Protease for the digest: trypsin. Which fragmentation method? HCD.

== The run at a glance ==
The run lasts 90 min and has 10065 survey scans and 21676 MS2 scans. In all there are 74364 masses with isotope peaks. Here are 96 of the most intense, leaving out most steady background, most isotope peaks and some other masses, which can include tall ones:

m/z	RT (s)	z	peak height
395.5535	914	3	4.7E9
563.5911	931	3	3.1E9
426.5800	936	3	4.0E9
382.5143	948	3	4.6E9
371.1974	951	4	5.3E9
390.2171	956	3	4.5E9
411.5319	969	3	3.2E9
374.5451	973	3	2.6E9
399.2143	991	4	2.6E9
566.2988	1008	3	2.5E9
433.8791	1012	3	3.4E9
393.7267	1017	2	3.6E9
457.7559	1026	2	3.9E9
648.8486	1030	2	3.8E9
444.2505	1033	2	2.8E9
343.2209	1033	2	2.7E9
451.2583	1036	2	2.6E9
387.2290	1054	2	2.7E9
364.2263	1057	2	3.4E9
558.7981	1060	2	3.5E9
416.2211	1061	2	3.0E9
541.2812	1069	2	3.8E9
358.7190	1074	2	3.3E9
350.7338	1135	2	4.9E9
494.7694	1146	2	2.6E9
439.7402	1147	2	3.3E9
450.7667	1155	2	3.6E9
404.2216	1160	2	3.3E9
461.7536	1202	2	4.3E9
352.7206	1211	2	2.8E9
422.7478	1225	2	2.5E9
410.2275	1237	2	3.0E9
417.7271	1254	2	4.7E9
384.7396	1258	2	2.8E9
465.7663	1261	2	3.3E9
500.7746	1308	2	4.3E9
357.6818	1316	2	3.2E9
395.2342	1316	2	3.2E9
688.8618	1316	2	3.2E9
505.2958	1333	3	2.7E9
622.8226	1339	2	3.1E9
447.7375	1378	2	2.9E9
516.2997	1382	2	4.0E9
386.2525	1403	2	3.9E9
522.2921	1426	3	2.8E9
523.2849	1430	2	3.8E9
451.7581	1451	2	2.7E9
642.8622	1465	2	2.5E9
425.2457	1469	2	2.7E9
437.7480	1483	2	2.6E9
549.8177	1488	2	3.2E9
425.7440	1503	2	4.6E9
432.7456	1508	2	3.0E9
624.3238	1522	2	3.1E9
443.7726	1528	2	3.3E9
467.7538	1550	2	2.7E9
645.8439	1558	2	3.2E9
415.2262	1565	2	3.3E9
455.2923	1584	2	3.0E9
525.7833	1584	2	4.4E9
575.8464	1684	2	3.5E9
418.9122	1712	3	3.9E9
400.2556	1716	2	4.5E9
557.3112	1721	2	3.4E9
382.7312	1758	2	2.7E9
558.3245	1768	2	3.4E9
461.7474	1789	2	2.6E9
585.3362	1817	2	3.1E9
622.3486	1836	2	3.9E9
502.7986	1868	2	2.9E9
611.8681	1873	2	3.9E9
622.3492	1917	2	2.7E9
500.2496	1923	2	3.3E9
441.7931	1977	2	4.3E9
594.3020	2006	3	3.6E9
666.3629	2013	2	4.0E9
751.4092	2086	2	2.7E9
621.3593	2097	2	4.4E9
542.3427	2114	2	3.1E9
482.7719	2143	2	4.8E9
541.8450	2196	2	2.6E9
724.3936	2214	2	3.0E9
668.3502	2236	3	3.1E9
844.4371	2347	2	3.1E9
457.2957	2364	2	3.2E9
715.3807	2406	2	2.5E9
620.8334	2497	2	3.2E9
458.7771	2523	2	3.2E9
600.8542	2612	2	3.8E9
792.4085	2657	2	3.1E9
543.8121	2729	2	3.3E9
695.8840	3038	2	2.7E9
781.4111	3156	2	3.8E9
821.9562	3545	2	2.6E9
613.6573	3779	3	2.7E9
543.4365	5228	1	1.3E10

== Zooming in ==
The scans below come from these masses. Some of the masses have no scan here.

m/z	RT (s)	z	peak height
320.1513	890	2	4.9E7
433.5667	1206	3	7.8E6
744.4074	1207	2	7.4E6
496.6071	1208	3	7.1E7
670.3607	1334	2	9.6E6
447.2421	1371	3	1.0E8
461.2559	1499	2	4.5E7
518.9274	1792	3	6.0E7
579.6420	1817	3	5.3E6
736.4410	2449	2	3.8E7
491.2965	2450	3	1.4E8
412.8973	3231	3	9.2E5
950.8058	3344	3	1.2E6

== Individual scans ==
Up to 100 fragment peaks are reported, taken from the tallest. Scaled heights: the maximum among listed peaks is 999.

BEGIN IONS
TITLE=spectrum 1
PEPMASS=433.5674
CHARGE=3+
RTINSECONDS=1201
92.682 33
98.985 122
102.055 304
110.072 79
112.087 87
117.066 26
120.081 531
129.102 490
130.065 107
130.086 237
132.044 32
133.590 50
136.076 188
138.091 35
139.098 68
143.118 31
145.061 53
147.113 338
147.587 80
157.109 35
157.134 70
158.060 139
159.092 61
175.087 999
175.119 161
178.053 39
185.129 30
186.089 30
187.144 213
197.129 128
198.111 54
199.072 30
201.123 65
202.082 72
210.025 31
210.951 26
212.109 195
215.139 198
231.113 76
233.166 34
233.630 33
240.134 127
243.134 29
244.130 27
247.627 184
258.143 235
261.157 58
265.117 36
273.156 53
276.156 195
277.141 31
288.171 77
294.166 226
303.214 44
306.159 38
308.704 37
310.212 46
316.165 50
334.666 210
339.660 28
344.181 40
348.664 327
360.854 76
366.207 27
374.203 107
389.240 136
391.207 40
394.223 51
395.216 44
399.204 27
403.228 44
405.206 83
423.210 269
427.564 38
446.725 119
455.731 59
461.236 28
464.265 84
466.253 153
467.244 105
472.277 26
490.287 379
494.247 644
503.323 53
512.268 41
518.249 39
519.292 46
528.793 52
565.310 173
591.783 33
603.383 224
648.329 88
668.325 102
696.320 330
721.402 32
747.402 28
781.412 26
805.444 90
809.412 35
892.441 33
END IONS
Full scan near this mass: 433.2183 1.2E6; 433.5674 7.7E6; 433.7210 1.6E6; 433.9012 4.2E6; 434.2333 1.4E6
Explained peaks:
| m/z | ion |
|---|---|
| 147.113 | y1 |
| 276.156 | y2 |
| 389.240 | y3 |
| 490.287 | y4 |
| 805.444 | y6 |
| 403.228 | y6(2+) |
| 294.166 | b2 |
| 147.587 | b2(2+) |
| 423.210 | b3 |
| 212.109 | b3(2+) |
| 494.247 | b4 |
| 247.627 | b4(2+) |
| 696.320 | b5 |
| 348.664 | b5(2+) |
| 809.412 | b6 |
| 405.206 | b6(2+) |
| 455.731 | b7(2+) |
| 512.268 | b8(2+) |
| 129.102 | y1-18 |
| 130.086 | y1-17 |
| 258.143 | y2-18 |
| 472.277 | y4-18 |
| 394.223 | y6-18(2+) |
| 277.141 | b2-17 |
| 339.660 | b5-18(2+) |
| 892.441 | b7-18 |
| 446.725 | b7-18(2+) |
| 395.216 | a3 |
| 466.253 | a4 |
| 668.325 | a5 |
| 781.412 | a6 |
| 427.564 | p-18(3+) |
| 187.144 | internal IT-28 |
| 197.129 | internal IT-18 |
| 215.139 | internal IT |
| 243.134 | internal LE |
| 288.171 | internal W[+15.9949]I-28 |
| 316.165 | internal W[+15.9949]I |
| 344.181 | internal TLE |
| 102.055 | imm(E) |
| 110.072 | imm(H) |
| 112.087 | imm(R-17) |
| 159.092 | imm(W) |
Proposed peptides: {"RHEAW[+15.9949]ITLEK": "very likely"}

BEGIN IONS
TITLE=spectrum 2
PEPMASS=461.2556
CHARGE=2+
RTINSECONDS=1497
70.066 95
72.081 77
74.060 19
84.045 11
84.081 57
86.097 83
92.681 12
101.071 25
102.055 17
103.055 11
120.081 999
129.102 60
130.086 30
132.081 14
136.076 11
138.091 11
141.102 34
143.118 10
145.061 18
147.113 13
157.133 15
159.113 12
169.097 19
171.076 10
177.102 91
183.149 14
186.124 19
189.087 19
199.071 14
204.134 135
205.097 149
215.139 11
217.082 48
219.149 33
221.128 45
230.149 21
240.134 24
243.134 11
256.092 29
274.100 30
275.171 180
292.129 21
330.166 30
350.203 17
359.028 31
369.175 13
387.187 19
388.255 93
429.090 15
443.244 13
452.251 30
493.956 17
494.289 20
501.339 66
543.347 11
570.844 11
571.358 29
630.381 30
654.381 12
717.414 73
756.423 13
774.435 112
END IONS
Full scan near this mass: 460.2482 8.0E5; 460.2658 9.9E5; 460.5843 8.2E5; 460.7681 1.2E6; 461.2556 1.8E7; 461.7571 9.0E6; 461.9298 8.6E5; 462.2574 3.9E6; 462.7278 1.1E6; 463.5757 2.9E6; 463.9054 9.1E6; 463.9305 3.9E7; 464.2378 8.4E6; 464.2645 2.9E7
Explained peaks: none made
Proposed peptides: unidentified

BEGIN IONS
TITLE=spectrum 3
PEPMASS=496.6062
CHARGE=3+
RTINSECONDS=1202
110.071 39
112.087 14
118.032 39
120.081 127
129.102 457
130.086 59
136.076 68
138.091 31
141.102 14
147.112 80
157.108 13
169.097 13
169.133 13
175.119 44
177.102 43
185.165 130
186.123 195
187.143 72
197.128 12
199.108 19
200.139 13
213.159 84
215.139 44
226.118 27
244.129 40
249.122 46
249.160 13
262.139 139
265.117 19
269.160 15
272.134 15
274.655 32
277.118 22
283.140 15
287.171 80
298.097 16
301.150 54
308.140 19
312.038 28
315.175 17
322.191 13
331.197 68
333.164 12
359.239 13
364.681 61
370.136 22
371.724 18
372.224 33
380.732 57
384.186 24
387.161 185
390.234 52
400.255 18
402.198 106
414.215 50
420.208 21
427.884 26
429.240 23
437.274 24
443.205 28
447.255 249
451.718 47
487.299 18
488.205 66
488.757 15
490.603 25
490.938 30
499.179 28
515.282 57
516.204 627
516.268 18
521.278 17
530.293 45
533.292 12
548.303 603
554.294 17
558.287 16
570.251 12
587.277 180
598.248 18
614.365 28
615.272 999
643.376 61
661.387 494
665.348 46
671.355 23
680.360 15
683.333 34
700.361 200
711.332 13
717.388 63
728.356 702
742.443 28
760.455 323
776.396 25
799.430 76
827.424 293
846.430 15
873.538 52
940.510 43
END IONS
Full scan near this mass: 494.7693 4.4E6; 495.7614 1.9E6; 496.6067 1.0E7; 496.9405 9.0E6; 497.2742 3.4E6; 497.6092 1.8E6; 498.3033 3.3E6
Explained peaks:
| m/z | ion |
|---|---|
| 147.112 | y1 |
| 262.139 | y2 |
| 390.234 | y3 |
| 447.255 | y4 |
| 548.303 | y5 |
| 274.655 | y5(2+) |
| 661.387 | y6 |
| 331.197 | y6(2+) |
| 760.455 | y7 |
| 380.732 | y7(2+) |
| 873.538 | y8 |
| 437.274 | y8(2+) |
| 272.134 | b2 |
| 387.161 | b3 |
| 516.204 | b4 |
| 615.272 | b5 |
| 308.140 | b5(2+) |
| 728.356 | b6 |
| 364.681 | b6(2+) |
| 827.424 | b7 |
| 414.215 | b7(2+) |
| 940.510 | b8 |
| 521.278 | b9(2+) |
| 671.355 | b12(2+) |
| 129.102 | y1-18 |
| 130.086 | y1-17 |
| 244.129 | y2-18 |
| 372.224 | y3-18 |
| 429.240 | y4-18 |
| 530.293 | y5-18 |
| 643.376 | y6-18 |
| 322.191 | y6-18(2+) |
| 742.443 | y7-18 |
| 371.724 | y7-18(2+) |
| 370.136 | b3-17 |
| 499.179 | b4-17 |
| 598.248 | b5-17 |
| 711.332 | b6-17 |
| 488.205 | a4 |
| 587.277 | a5 |
| 700.361 | a6 |
| 799.430 | a7 |
| 490.603 | p-18(3+) |
| 185.165 | internal VI-28 |
| 186.123 | internal GK |
| 187.143 | internal LT-28 |
| 197.128 | internal LT-18 |
| 213.159 | internal VI |
| 215.139 | internal LT |
| 269.160 | internal TGK-18 |
| 287.171 | internal TGK |
| 301.150 | internal GKD |
| 400.255 | internal LTGK |
| 402.198 | internal TGKD |
| 112.087 | imm(R-17) |
| 490.938 | p-18(3+) isotope |
Proposed peptides: {"RDDEVIVLTGKDK": "near certain"}

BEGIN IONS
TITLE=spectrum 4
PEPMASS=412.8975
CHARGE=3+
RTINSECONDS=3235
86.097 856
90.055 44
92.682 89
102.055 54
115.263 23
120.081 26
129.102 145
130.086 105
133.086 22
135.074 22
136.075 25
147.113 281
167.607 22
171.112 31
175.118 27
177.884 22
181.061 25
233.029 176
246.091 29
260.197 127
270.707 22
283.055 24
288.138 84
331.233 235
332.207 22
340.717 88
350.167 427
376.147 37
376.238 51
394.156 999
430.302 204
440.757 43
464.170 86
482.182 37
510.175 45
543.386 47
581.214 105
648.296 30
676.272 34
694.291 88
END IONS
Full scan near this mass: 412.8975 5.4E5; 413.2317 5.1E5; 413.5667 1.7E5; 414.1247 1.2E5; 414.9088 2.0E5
Explained peaks:
| m/z | ion |
|---|---|
| 147.113 | y1 |
| 260.197 | y2 |
| 331.233 | y3 |
| 430.302 | y4 |
| 543.386 | y5 |
| 440.757 | y8(2+) |
| 510.175 | b4 |
| 581.214 | b5 |
| 694.291 | b6 |
| 129.102 | y1-18 |
| 130.086 | y1-17 |
| 102.055 | a1 |
| 482.182 | a4 |
| 171.112 | internal VA |
| 86.097 | imm(L/I) |
Proposed peptides: {"ENLEALLVALK with an aluminium ion in place of three protons (+23.958 Da); the site is not settled": "very likely"}

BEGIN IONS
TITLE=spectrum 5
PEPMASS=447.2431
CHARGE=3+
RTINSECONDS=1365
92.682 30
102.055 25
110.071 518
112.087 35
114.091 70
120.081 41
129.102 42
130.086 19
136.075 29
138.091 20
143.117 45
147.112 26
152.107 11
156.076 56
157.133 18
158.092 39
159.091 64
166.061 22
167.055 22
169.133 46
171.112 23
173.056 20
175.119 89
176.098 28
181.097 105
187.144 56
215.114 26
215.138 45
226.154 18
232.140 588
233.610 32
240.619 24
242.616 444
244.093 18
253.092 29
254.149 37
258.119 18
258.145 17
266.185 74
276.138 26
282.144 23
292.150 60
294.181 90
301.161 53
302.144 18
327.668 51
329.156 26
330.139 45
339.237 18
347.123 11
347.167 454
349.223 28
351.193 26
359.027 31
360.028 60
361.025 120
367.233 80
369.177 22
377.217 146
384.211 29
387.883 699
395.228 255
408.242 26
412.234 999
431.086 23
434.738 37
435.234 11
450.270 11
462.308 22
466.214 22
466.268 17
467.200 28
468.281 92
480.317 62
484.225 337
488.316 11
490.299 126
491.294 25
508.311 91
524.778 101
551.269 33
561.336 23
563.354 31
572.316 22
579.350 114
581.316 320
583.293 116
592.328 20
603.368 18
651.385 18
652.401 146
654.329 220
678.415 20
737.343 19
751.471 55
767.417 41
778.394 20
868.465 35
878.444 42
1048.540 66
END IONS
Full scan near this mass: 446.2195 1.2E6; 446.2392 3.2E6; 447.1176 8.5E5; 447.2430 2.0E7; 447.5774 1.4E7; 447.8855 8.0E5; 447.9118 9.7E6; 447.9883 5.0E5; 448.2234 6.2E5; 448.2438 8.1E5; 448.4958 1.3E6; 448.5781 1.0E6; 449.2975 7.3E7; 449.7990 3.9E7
Explained peaks: none made
Proposed peptides: unassigned

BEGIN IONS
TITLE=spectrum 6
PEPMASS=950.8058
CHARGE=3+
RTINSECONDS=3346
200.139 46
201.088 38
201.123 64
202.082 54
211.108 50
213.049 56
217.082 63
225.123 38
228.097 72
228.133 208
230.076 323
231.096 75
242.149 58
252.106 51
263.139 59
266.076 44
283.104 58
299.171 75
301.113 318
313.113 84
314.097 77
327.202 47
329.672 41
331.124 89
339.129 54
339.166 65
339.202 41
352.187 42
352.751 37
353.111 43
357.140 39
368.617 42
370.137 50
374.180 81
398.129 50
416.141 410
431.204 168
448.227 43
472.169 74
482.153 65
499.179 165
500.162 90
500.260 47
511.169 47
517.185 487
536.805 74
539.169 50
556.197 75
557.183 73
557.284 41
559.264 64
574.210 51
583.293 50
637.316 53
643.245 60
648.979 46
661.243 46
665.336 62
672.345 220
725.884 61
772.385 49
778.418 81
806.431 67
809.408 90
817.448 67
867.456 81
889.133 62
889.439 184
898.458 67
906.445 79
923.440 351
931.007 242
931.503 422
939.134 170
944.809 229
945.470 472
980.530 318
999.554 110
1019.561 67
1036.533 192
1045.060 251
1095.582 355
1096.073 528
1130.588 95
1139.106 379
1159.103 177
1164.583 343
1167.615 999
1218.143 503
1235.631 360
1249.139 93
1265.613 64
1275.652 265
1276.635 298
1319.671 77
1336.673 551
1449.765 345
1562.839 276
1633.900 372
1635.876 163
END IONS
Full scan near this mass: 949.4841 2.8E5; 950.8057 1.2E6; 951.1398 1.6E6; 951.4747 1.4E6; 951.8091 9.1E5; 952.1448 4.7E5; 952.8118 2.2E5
Explained peaks:
| m/z | ion |
|---|---|
| 374.180 | y3 |
| 431.204 | y4 |
| 559.264 | y5 |
| 672.345 | y6 |
| 809.408 | y7 |
| 923.440 | y8 |
| 1036.533 | y9 |
| 1164.583 | y10 |
| 1235.631 | y11 |
| 1336.673 | y12 |
| 1449.765 | y13 |
| 1562.839 | y14 |
| 1633.900 | y15 |
| 817.448 | y15(2+) |
| 931.007 | y17(2+) |
| 980.530 | y18(2+) |
| 1045.060 | y19(2+) |
| 1095.582 | y20(2+) |
| 1139.106 | y21(2+) |
| 1167.615 | y22(2+) |
| 1218.143 | y23(2+) |
| 1275.652 | y24(2+) |
| 301.113 | b3 |
| 416.141 | b4 |
| 517.185 | b5 |
| 574.210 | b6 |
| 661.243 | b7 |
| 1319.671 | y12-17 |
| 1130.588 | y21-17(2+) |
| 1159.103 | y22-17(2+) |
| 283.104 | b3-18 |
| 398.129 | b4-18 |
| 499.179 | b5-18 |
| 500.162 | b5-17 |
| 556.197 | b6-18 |
| 557.183 | b6-17 |
| 944.809 | p-18(3+) |
| 200.139 | internal VQ-28 |
| 202.082 | internal ND-28 |
| 217.082 | internal DT |
| 228.133 | internal VQ |
| 230.076 | internal ND |
| 231.096 | internal TE |
| 242.149 | internal QI |
| 299.171 | internal QVA |
| 313.113 | internal NDT-18 |
| 327.202 | internal VQV |
| 331.124 | internal NDT |
| 931.503 | y17(2+) isotope |
Proposed peptides: {"DANDTGSTEVQVALLTAQINHLQGHFA": "near certain"}

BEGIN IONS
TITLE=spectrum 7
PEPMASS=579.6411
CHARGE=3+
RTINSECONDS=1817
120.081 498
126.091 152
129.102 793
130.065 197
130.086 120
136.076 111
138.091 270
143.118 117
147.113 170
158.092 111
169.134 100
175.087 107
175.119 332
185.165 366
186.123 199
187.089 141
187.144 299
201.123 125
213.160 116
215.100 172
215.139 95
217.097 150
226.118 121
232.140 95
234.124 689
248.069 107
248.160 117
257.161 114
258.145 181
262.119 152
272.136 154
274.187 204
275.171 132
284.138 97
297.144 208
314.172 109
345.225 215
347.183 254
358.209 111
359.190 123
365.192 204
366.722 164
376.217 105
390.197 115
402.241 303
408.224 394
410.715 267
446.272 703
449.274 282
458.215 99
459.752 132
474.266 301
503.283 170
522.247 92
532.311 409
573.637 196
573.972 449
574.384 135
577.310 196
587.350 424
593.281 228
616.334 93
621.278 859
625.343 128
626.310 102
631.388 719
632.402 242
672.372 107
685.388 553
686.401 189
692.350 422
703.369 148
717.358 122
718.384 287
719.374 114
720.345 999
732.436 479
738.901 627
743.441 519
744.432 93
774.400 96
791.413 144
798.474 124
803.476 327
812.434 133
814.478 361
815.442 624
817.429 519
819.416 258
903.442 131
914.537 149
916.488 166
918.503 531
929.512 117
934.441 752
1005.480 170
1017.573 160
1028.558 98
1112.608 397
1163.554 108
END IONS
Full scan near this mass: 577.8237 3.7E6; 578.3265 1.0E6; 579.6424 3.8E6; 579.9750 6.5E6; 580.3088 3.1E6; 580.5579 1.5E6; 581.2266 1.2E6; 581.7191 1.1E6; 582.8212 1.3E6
Explained peaks:
| m/z | ion |
|---|---|
| 175.119 | y1 |
| 232.140 | y2 |
| 345.225 | y3 |
| 446.272 | y4 |
| 631.388 | y6 |
| 732.436 | y7 |
| 366.722 | y7(2+) |
| 803.476 | y8 |
| 402.241 | y8(2+) |
| 918.503 | y9 |
| 459.752 | y9(2+) |
| 1017.573 | y10 |
| 272.136 | b2 |
| 458.215 | b3 |
| 621.278 | b4 |
| 720.345 | b5 |
| 819.416 | b6 |
| 934.441 | b7 |
| 1005.480 | b8 |
| 1163.554 | b10 |
| 158.092 | y1-17 |
| 358.209 | y7-17(2+) |
| 593.281 | a4 |
| 692.350 | a5 |
| 573.637 | p-18(3+) |
| 573.972 | p-17(3+) |
| 314.172 | internal VVD |
| 136.076 | imm(Y) |
Proposed peptides: {"RDWYVVDATGKTLGR": "near certain"}

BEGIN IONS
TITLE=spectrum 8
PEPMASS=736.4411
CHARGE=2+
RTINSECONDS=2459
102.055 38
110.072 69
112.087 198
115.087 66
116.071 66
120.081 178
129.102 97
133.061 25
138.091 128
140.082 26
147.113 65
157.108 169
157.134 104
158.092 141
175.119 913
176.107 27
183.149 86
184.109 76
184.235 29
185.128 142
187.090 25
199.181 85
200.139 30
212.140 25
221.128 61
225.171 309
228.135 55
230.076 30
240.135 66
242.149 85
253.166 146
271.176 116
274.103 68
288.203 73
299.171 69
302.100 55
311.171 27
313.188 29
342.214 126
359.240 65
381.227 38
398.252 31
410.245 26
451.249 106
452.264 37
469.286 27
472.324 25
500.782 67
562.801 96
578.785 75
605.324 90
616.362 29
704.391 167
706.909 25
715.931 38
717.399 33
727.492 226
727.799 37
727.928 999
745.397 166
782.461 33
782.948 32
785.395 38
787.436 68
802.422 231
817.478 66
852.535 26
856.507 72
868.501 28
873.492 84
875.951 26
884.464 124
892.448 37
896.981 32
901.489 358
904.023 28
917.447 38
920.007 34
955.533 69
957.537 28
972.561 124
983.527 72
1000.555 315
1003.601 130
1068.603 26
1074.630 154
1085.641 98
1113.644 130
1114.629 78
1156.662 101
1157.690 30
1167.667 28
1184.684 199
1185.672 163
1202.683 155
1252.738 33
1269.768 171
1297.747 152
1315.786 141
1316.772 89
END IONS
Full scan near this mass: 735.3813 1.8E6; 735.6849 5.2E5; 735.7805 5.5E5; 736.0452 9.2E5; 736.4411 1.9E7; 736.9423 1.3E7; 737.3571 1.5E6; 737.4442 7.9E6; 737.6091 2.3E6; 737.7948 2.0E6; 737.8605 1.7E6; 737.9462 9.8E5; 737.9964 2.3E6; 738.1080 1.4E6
Explained peaks:
| m/z | ion |
|---|---|
| 175.119 | y1 |
| 288.203 | y2 |
| 359.240 | y3 |
| 472.324 | y4 |
| 727.492 | y7 |
| 1003.601 | y9 |
| 1074.630 | y10 |
| 1202.683 | y11 |
| 1315.786 | y12 |
| 398.252 | b3 |
| 469.286 | b4 |
| 616.362 | b5 |
| 745.397 | b6 |
| 802.422 | b7 |
| 901.489 | b8 |
| 451.249 | b8(2+) |
| 1000.555 | b9 |
| 500.782 | b9(2+) |
| 1113.644 | b10 |
| 1184.684 | b11 |
| 1297.747 | b12 |
| 157.108 | y1-18 |
| 158.092 | y1-17 |
| 271.176 | y2-17 |
| 342.214 | y3-17 |
| 1185.672 | y11-17 |
| 253.166 | b2-17 |
| 381.227 | b3-17 |
| 452.264 | b4-17 |
| 785.395 | b7-17 |
| 884.464 | b8-17 |
| 983.527 | b9-17 |
| 1167.667 | b11-17 |
| 873.492 | a8 |
| 972.561 | a9 |
| 1085.641 | a10 |
| 1269.768 | a12 |
| 727.928 | p-17(2+) |
| 157.134 | internal IA-28 |
| 185.128 | internal IA |
| 242.149 | internal LQ |
| 313.188 | internal LQA |
| 102.055 | imm(E) |
| 112.087 | imm(R-17) |
| 120.081 | imm(F) |
Proposed peptides: {"RLQAFEGVVIAIR": "near certain"}

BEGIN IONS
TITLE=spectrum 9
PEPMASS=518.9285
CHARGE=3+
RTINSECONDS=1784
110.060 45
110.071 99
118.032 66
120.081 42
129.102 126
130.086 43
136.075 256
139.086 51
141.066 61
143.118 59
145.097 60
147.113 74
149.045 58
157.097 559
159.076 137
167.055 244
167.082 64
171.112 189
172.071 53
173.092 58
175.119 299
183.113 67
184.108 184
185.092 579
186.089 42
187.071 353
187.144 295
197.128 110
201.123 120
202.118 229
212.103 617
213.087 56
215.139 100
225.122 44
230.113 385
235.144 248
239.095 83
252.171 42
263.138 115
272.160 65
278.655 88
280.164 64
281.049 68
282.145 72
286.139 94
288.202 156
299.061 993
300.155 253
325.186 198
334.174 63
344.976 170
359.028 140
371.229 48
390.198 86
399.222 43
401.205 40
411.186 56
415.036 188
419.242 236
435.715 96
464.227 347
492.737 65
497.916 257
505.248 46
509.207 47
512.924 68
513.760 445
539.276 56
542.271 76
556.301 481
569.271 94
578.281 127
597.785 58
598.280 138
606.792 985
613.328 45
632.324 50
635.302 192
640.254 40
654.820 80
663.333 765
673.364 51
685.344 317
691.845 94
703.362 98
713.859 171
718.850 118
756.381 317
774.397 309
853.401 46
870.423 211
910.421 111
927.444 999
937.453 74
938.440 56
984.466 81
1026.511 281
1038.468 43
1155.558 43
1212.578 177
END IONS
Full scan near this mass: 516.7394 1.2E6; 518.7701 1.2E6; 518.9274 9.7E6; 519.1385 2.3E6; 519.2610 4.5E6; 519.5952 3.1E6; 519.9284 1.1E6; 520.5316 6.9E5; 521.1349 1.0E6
Explained peaks:
| m/z | ion |
|---|---|
| 175.119 | y1 |
| 288.202 | y2 |
| 419.242 | y3 |
| 556.301 | y4 |
| 278.655 | y4(2+) |
| 756.381 | y6 |
| 435.715 | y7(2+) |
| 927.444 | y8 |
| 464.227 | y8(2+) |
| 1026.511 | y9 |
| 513.760 | y9(2+) |
| 1155.558 | y10 |
| 578.281 | y10(2+) |
| 1212.578 | y11 |
| 606.792 | y11(2+) |
| 663.333 | y12(2+) |
| 713.859 | y13(2+) |
| 230.113 | b2 |
| 685.344 | b7 |
| 870.423 | b9 |
| 539.276 | y4-17 |
| 334.174 | y5-18(2+) |
| 910.421 | y8-17 |
| 505.248 | y9-17(2+) |
| 569.271 | y10-18(2+) |
| 597.785 | y11-18(2+) |
| 598.280 | y11-17(2+) |
| 654.820 | y12-17(2+) |
| 212.103 | b2-18 |
| 325.186 | b3-18 |
| 853.401 | b9-17 |
| 202.118 | a2 |
| 512.924 | p-18(3+) |
| 129.102 | internal VG-28 |
| 143.118 | internal LG-28 |
| 157.097 | internal VG |
| 159.076 | internal GE-28 |
| 171.112 | internal LG |
| 172.071 | internal GN |
| 186.089 | internal NA |
| 187.071 | internal GE |
| 187.144 | internal TL-28 |
| 197.128 | internal TL-18 |
| 215.139 | internal TL |
| 272.160 | internal TLG |
| 282.145 | internal LGE-18 |
| 286.139 | internal GEV |
| 300.155 | internal LGE |
| 399.222 | internal LGEV |
| 401.205 | internal TLGE |
| 110.071 | imm(H) |
Proposed peptides: {"[+57.0215]-ATLGEVGNAEHMLR": "likely"}

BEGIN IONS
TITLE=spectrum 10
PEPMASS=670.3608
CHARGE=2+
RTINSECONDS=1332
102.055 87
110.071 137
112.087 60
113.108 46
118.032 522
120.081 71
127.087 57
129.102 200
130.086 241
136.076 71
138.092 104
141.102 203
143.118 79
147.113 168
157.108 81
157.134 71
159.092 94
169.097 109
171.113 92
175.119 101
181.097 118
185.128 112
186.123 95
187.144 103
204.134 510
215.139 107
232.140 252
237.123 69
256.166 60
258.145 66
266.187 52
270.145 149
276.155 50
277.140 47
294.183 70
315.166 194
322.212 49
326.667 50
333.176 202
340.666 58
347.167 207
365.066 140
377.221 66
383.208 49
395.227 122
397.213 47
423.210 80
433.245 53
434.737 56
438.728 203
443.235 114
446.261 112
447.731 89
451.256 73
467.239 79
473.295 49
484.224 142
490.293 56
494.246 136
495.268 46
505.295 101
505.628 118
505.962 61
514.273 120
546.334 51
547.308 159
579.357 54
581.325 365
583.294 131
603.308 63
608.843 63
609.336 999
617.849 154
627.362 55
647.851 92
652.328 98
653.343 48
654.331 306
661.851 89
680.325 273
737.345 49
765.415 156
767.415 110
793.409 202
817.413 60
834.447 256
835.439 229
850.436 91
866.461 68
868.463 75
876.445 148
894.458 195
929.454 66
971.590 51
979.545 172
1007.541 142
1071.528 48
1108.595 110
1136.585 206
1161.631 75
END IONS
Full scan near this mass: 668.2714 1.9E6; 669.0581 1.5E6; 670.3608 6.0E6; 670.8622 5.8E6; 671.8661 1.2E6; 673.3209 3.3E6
Relative to scan 1, this peptide measures about 41.03 Da heavier. The peaks in common include scan 1's b3, b4 and y1.
Explained peaks:
| m/z | ion |
|---|---|
| 147.113 | y1 |
| 333.176 | y2 |
| 446.261 | y3 |
| 547.308 | y4 |
| 423.210 | b3 |
| 494.246 | b4 |
| 680.325 | b5 |
| 340.666 | b5(2+) |
| 793.409 | b6 |
| 397.213 | b6(2+) |
| 894.458 | b7 |
| 447.731 | b7(2+) |
| 1007.541 | b8 |
| 129.102 | y1-18 |
| 130.086 | y1-17 |
| 315.166 | y2-18 |
| 276.155 | b2-18 |
| 277.140 | b2-17 |
| 876.445 | b7-18 |
| 438.728 | b7-18(2+) |
| 495.268 | b8-18(2+) |
| 652.328 | a5 |
| 765.415 | a6 |
| 866.461 | a7 |
| 979.545 | a8 |
| 661.851 | p-17(2+) |
| 102.055 | imm(E) |
| 110.071 | imm(H) |
| 112.087 | imm(R-17) |
| 159.092 | imm(W) |
Proposed peptides: {"RHEAWITLE[+57.0215]K": "toss-up", "RHEAWITLEK[+57.0215]": "long shot"}

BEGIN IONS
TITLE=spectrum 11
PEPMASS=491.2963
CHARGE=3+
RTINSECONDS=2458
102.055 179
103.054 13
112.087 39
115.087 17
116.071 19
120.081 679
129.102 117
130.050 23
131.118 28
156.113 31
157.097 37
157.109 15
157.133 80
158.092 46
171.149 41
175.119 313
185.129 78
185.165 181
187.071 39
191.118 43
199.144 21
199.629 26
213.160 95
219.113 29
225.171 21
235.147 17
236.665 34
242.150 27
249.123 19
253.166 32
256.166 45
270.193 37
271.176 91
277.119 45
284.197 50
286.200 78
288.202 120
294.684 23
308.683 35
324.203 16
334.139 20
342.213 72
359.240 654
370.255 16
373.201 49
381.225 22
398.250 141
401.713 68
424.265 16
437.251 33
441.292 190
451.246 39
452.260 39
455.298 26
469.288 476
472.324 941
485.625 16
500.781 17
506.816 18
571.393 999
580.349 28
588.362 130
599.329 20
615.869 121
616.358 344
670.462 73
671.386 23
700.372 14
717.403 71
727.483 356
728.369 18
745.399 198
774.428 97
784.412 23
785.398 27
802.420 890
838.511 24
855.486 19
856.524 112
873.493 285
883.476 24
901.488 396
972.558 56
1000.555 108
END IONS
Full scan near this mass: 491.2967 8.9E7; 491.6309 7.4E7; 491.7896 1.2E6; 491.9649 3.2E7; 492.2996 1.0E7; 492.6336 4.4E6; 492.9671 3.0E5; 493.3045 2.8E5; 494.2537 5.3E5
Same neutral mass as scan 8, in a different charge state and at about the same time. The peaks in common include that scan's b8(2+), b9, b9(2+), y1, y2, y3, y4 and y7.
Explained peaks:
| m/z | ion |
|---|---|
| 175.119 | y1 |
| 288.202 | y2 |
| 359.240 | y3 |
| 472.324 | y4 |
| 236.665 | y4(2+) |
| 571.393 | y5 |
| 286.200 | y5(2+) |
| 670.462 | y6 |
| 727.483 | y7 |
| 856.524 | y8 |
| 270.193 | b2 |
| 398.250 | b3 |
| 199.629 | b3(2+) |
| 469.288 | b4 |
| 235.147 | b4(2+) |
| 616.358 | b5 |
| 308.683 | b5(2+) |
| 745.399 | b6 |
| 373.201 | b6(2+) |
| 802.420 | b7 |
| 401.713 | b7(2+) |
| 901.488 | b8 |
| 451.246 | b8(2+) |
| 1000.555 | b9 |
| 500.781 | b9(2+) |
| 157.109 | y1-18 |
| 158.092 | y1-17 |
| 271.176 | y2-17 |
| 342.213 | y3-17 |
| 455.298 | y4-17 |
| 838.511 | y8-18 |
| 253.166 | b2-17 |
| 381.225 | b3-17 |
| 191.118 | b3-17(2+) |
| 452.260 | b4-17 |
| 599.329 | b5-17 |
| 728.369 | b6-17 |
| 784.412 | b7-18 |
| 785.398 | b7-17 |
| 883.476 | b8-18 |
| 370.255 | a3 |
| 441.292 | a4 |
| 588.362 | a5 |
| 717.403 | a6 |
| 774.428 | a7 |
| 873.493 | a8 |
| 972.558 | a9 |
| 485.625 | p-17(3+) |
| 129.102 | internal GV-28 |
| 157.097 | internal GV |
| 157.133 | internal IA-28 |
| 171.149 | internal VV-28 |
| 185.129 | internal IA |
| 185.165 | internal VI-28 |
| 187.071 | internal EG |
| 199.144 | internal VV |
| 213.160 | internal VI |
| 219.113 | internal AF |
| 242.150 | internal LQ |
| 249.123 | internal FE-28 |
| 256.166 | internal GVV |
| 277.119 | internal FE |
| 284.197 | internal VIA |
| 334.139 | internal FEG |
| 102.055 | imm(E) |
| 112.087 | imm(R-17) |
| 120.081 | imm(F) |
Proposed peptides: {"RLQAFEGVVIAIR": "near certain"}

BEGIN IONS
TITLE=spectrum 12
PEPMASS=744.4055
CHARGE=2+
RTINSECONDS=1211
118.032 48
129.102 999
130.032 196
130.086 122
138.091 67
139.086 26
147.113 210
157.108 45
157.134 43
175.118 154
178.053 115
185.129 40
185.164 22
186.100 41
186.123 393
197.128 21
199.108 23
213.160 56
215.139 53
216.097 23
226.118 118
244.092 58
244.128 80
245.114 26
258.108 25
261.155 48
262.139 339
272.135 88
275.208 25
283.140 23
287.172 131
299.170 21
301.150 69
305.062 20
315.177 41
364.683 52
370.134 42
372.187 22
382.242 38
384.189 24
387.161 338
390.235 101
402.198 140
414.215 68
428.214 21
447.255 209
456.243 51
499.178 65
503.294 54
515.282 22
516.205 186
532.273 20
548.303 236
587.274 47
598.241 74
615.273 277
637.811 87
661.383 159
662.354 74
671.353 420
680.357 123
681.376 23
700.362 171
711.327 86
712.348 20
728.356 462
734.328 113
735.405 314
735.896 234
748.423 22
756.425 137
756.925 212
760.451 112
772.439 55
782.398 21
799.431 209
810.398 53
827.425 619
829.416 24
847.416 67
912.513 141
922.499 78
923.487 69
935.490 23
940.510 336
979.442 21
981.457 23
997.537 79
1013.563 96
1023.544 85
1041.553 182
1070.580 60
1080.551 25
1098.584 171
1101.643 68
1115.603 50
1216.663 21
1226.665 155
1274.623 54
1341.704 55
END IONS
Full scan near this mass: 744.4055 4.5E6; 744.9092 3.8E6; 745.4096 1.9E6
Same neutral mass as scan 3, at another charge and at about the same time. Shared peaks include that scan's b12(2+), y1, y2, y3, y4, y5, y6 and y7.
Explained peaks:
| m/z | ion |
|---|---|
| 147.113 | y1 |
| 262.139 | y2 |
| 390.235 | y3 |
| 447.255 | y4 |
| 548.303 | y5 |
| 661.383 | y6 |
| 760.451 | y7 |
| 1101.643 | y10 |
| 272.135 | b2 |
| 387.161 | b3 |
| 516.205 | b4 |
| 615.273 | b5 |
| 728.356 | b6 |
| 364.683 | b6(2+) |
| 827.425 | b7 |
| 414.215 | b7(2+) |
| 940.510 | b8 |
| 1041.553 | b9 |
| 1098.584 | b10 |
| 1226.665 | b11 |
| 1341.704 | b12 |
| 671.353 | b12(2+) |
| 129.102 | y1-18 |
| 130.086 | y1-17 |
| 244.128 | y2-18 |
| 245.114 | y2-17 |
| 370.134 | b3-17 |
| 499.178 | b4-17 |
| 598.241 | b5-17 |
| 711.327 | b6-17 |
| 810.398 | b7-17 |
| 922.499 | b8-18 |
| 923.487 | b8-17 |
| 1023.544 | b9-18 |
| 662.354 | b12-18(2+) |
| 587.274 | a5 |
| 700.362 | a6 |
| 799.431 | a7 |
| 912.513 | a8 |
| 1013.563 | a9 |
| 1070.580 | a10 |
| 735.405 | p-18(2+) |
| 735.896 | p-17(2+) |
| 185.164 | internal VI-28 |
| 186.123 | internal GK |
| 197.128 | internal LT-18 |
| 213.160 | internal VI |
| 215.139 | internal LT |
| 287.172 | internal TGK |
| 301.150 | internal GKD |
| 402.198 | internal TGKD |
Proposed peptides: {"RDDEVIVLTGKDK": "near certain"}

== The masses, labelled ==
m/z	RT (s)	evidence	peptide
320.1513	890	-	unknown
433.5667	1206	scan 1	RHEAW[+15.9949]ITLEK
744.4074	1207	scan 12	RDDEVIVLTGKDK
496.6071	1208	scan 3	RDDEVIVLTGKDK
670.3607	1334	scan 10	RHEAWITLE[+57.0215]K (uncertain)
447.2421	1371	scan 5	unknown
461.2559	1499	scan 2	unknown
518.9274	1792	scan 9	[+57.0215]-ATLGEVGNAEHMLR (uncertain)
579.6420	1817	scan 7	RDWYVVDATGKTLGR
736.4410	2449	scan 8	RLQAFEGVVIAIR
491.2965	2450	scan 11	RLQAFEGVVIAIR
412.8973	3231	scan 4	ENLEALLVALK, carrying an aluminium ion in place of three protons (+23.958 Da) at an undetermined site
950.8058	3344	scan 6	DANDTGSTEVQVALLTAQINHLQGHFA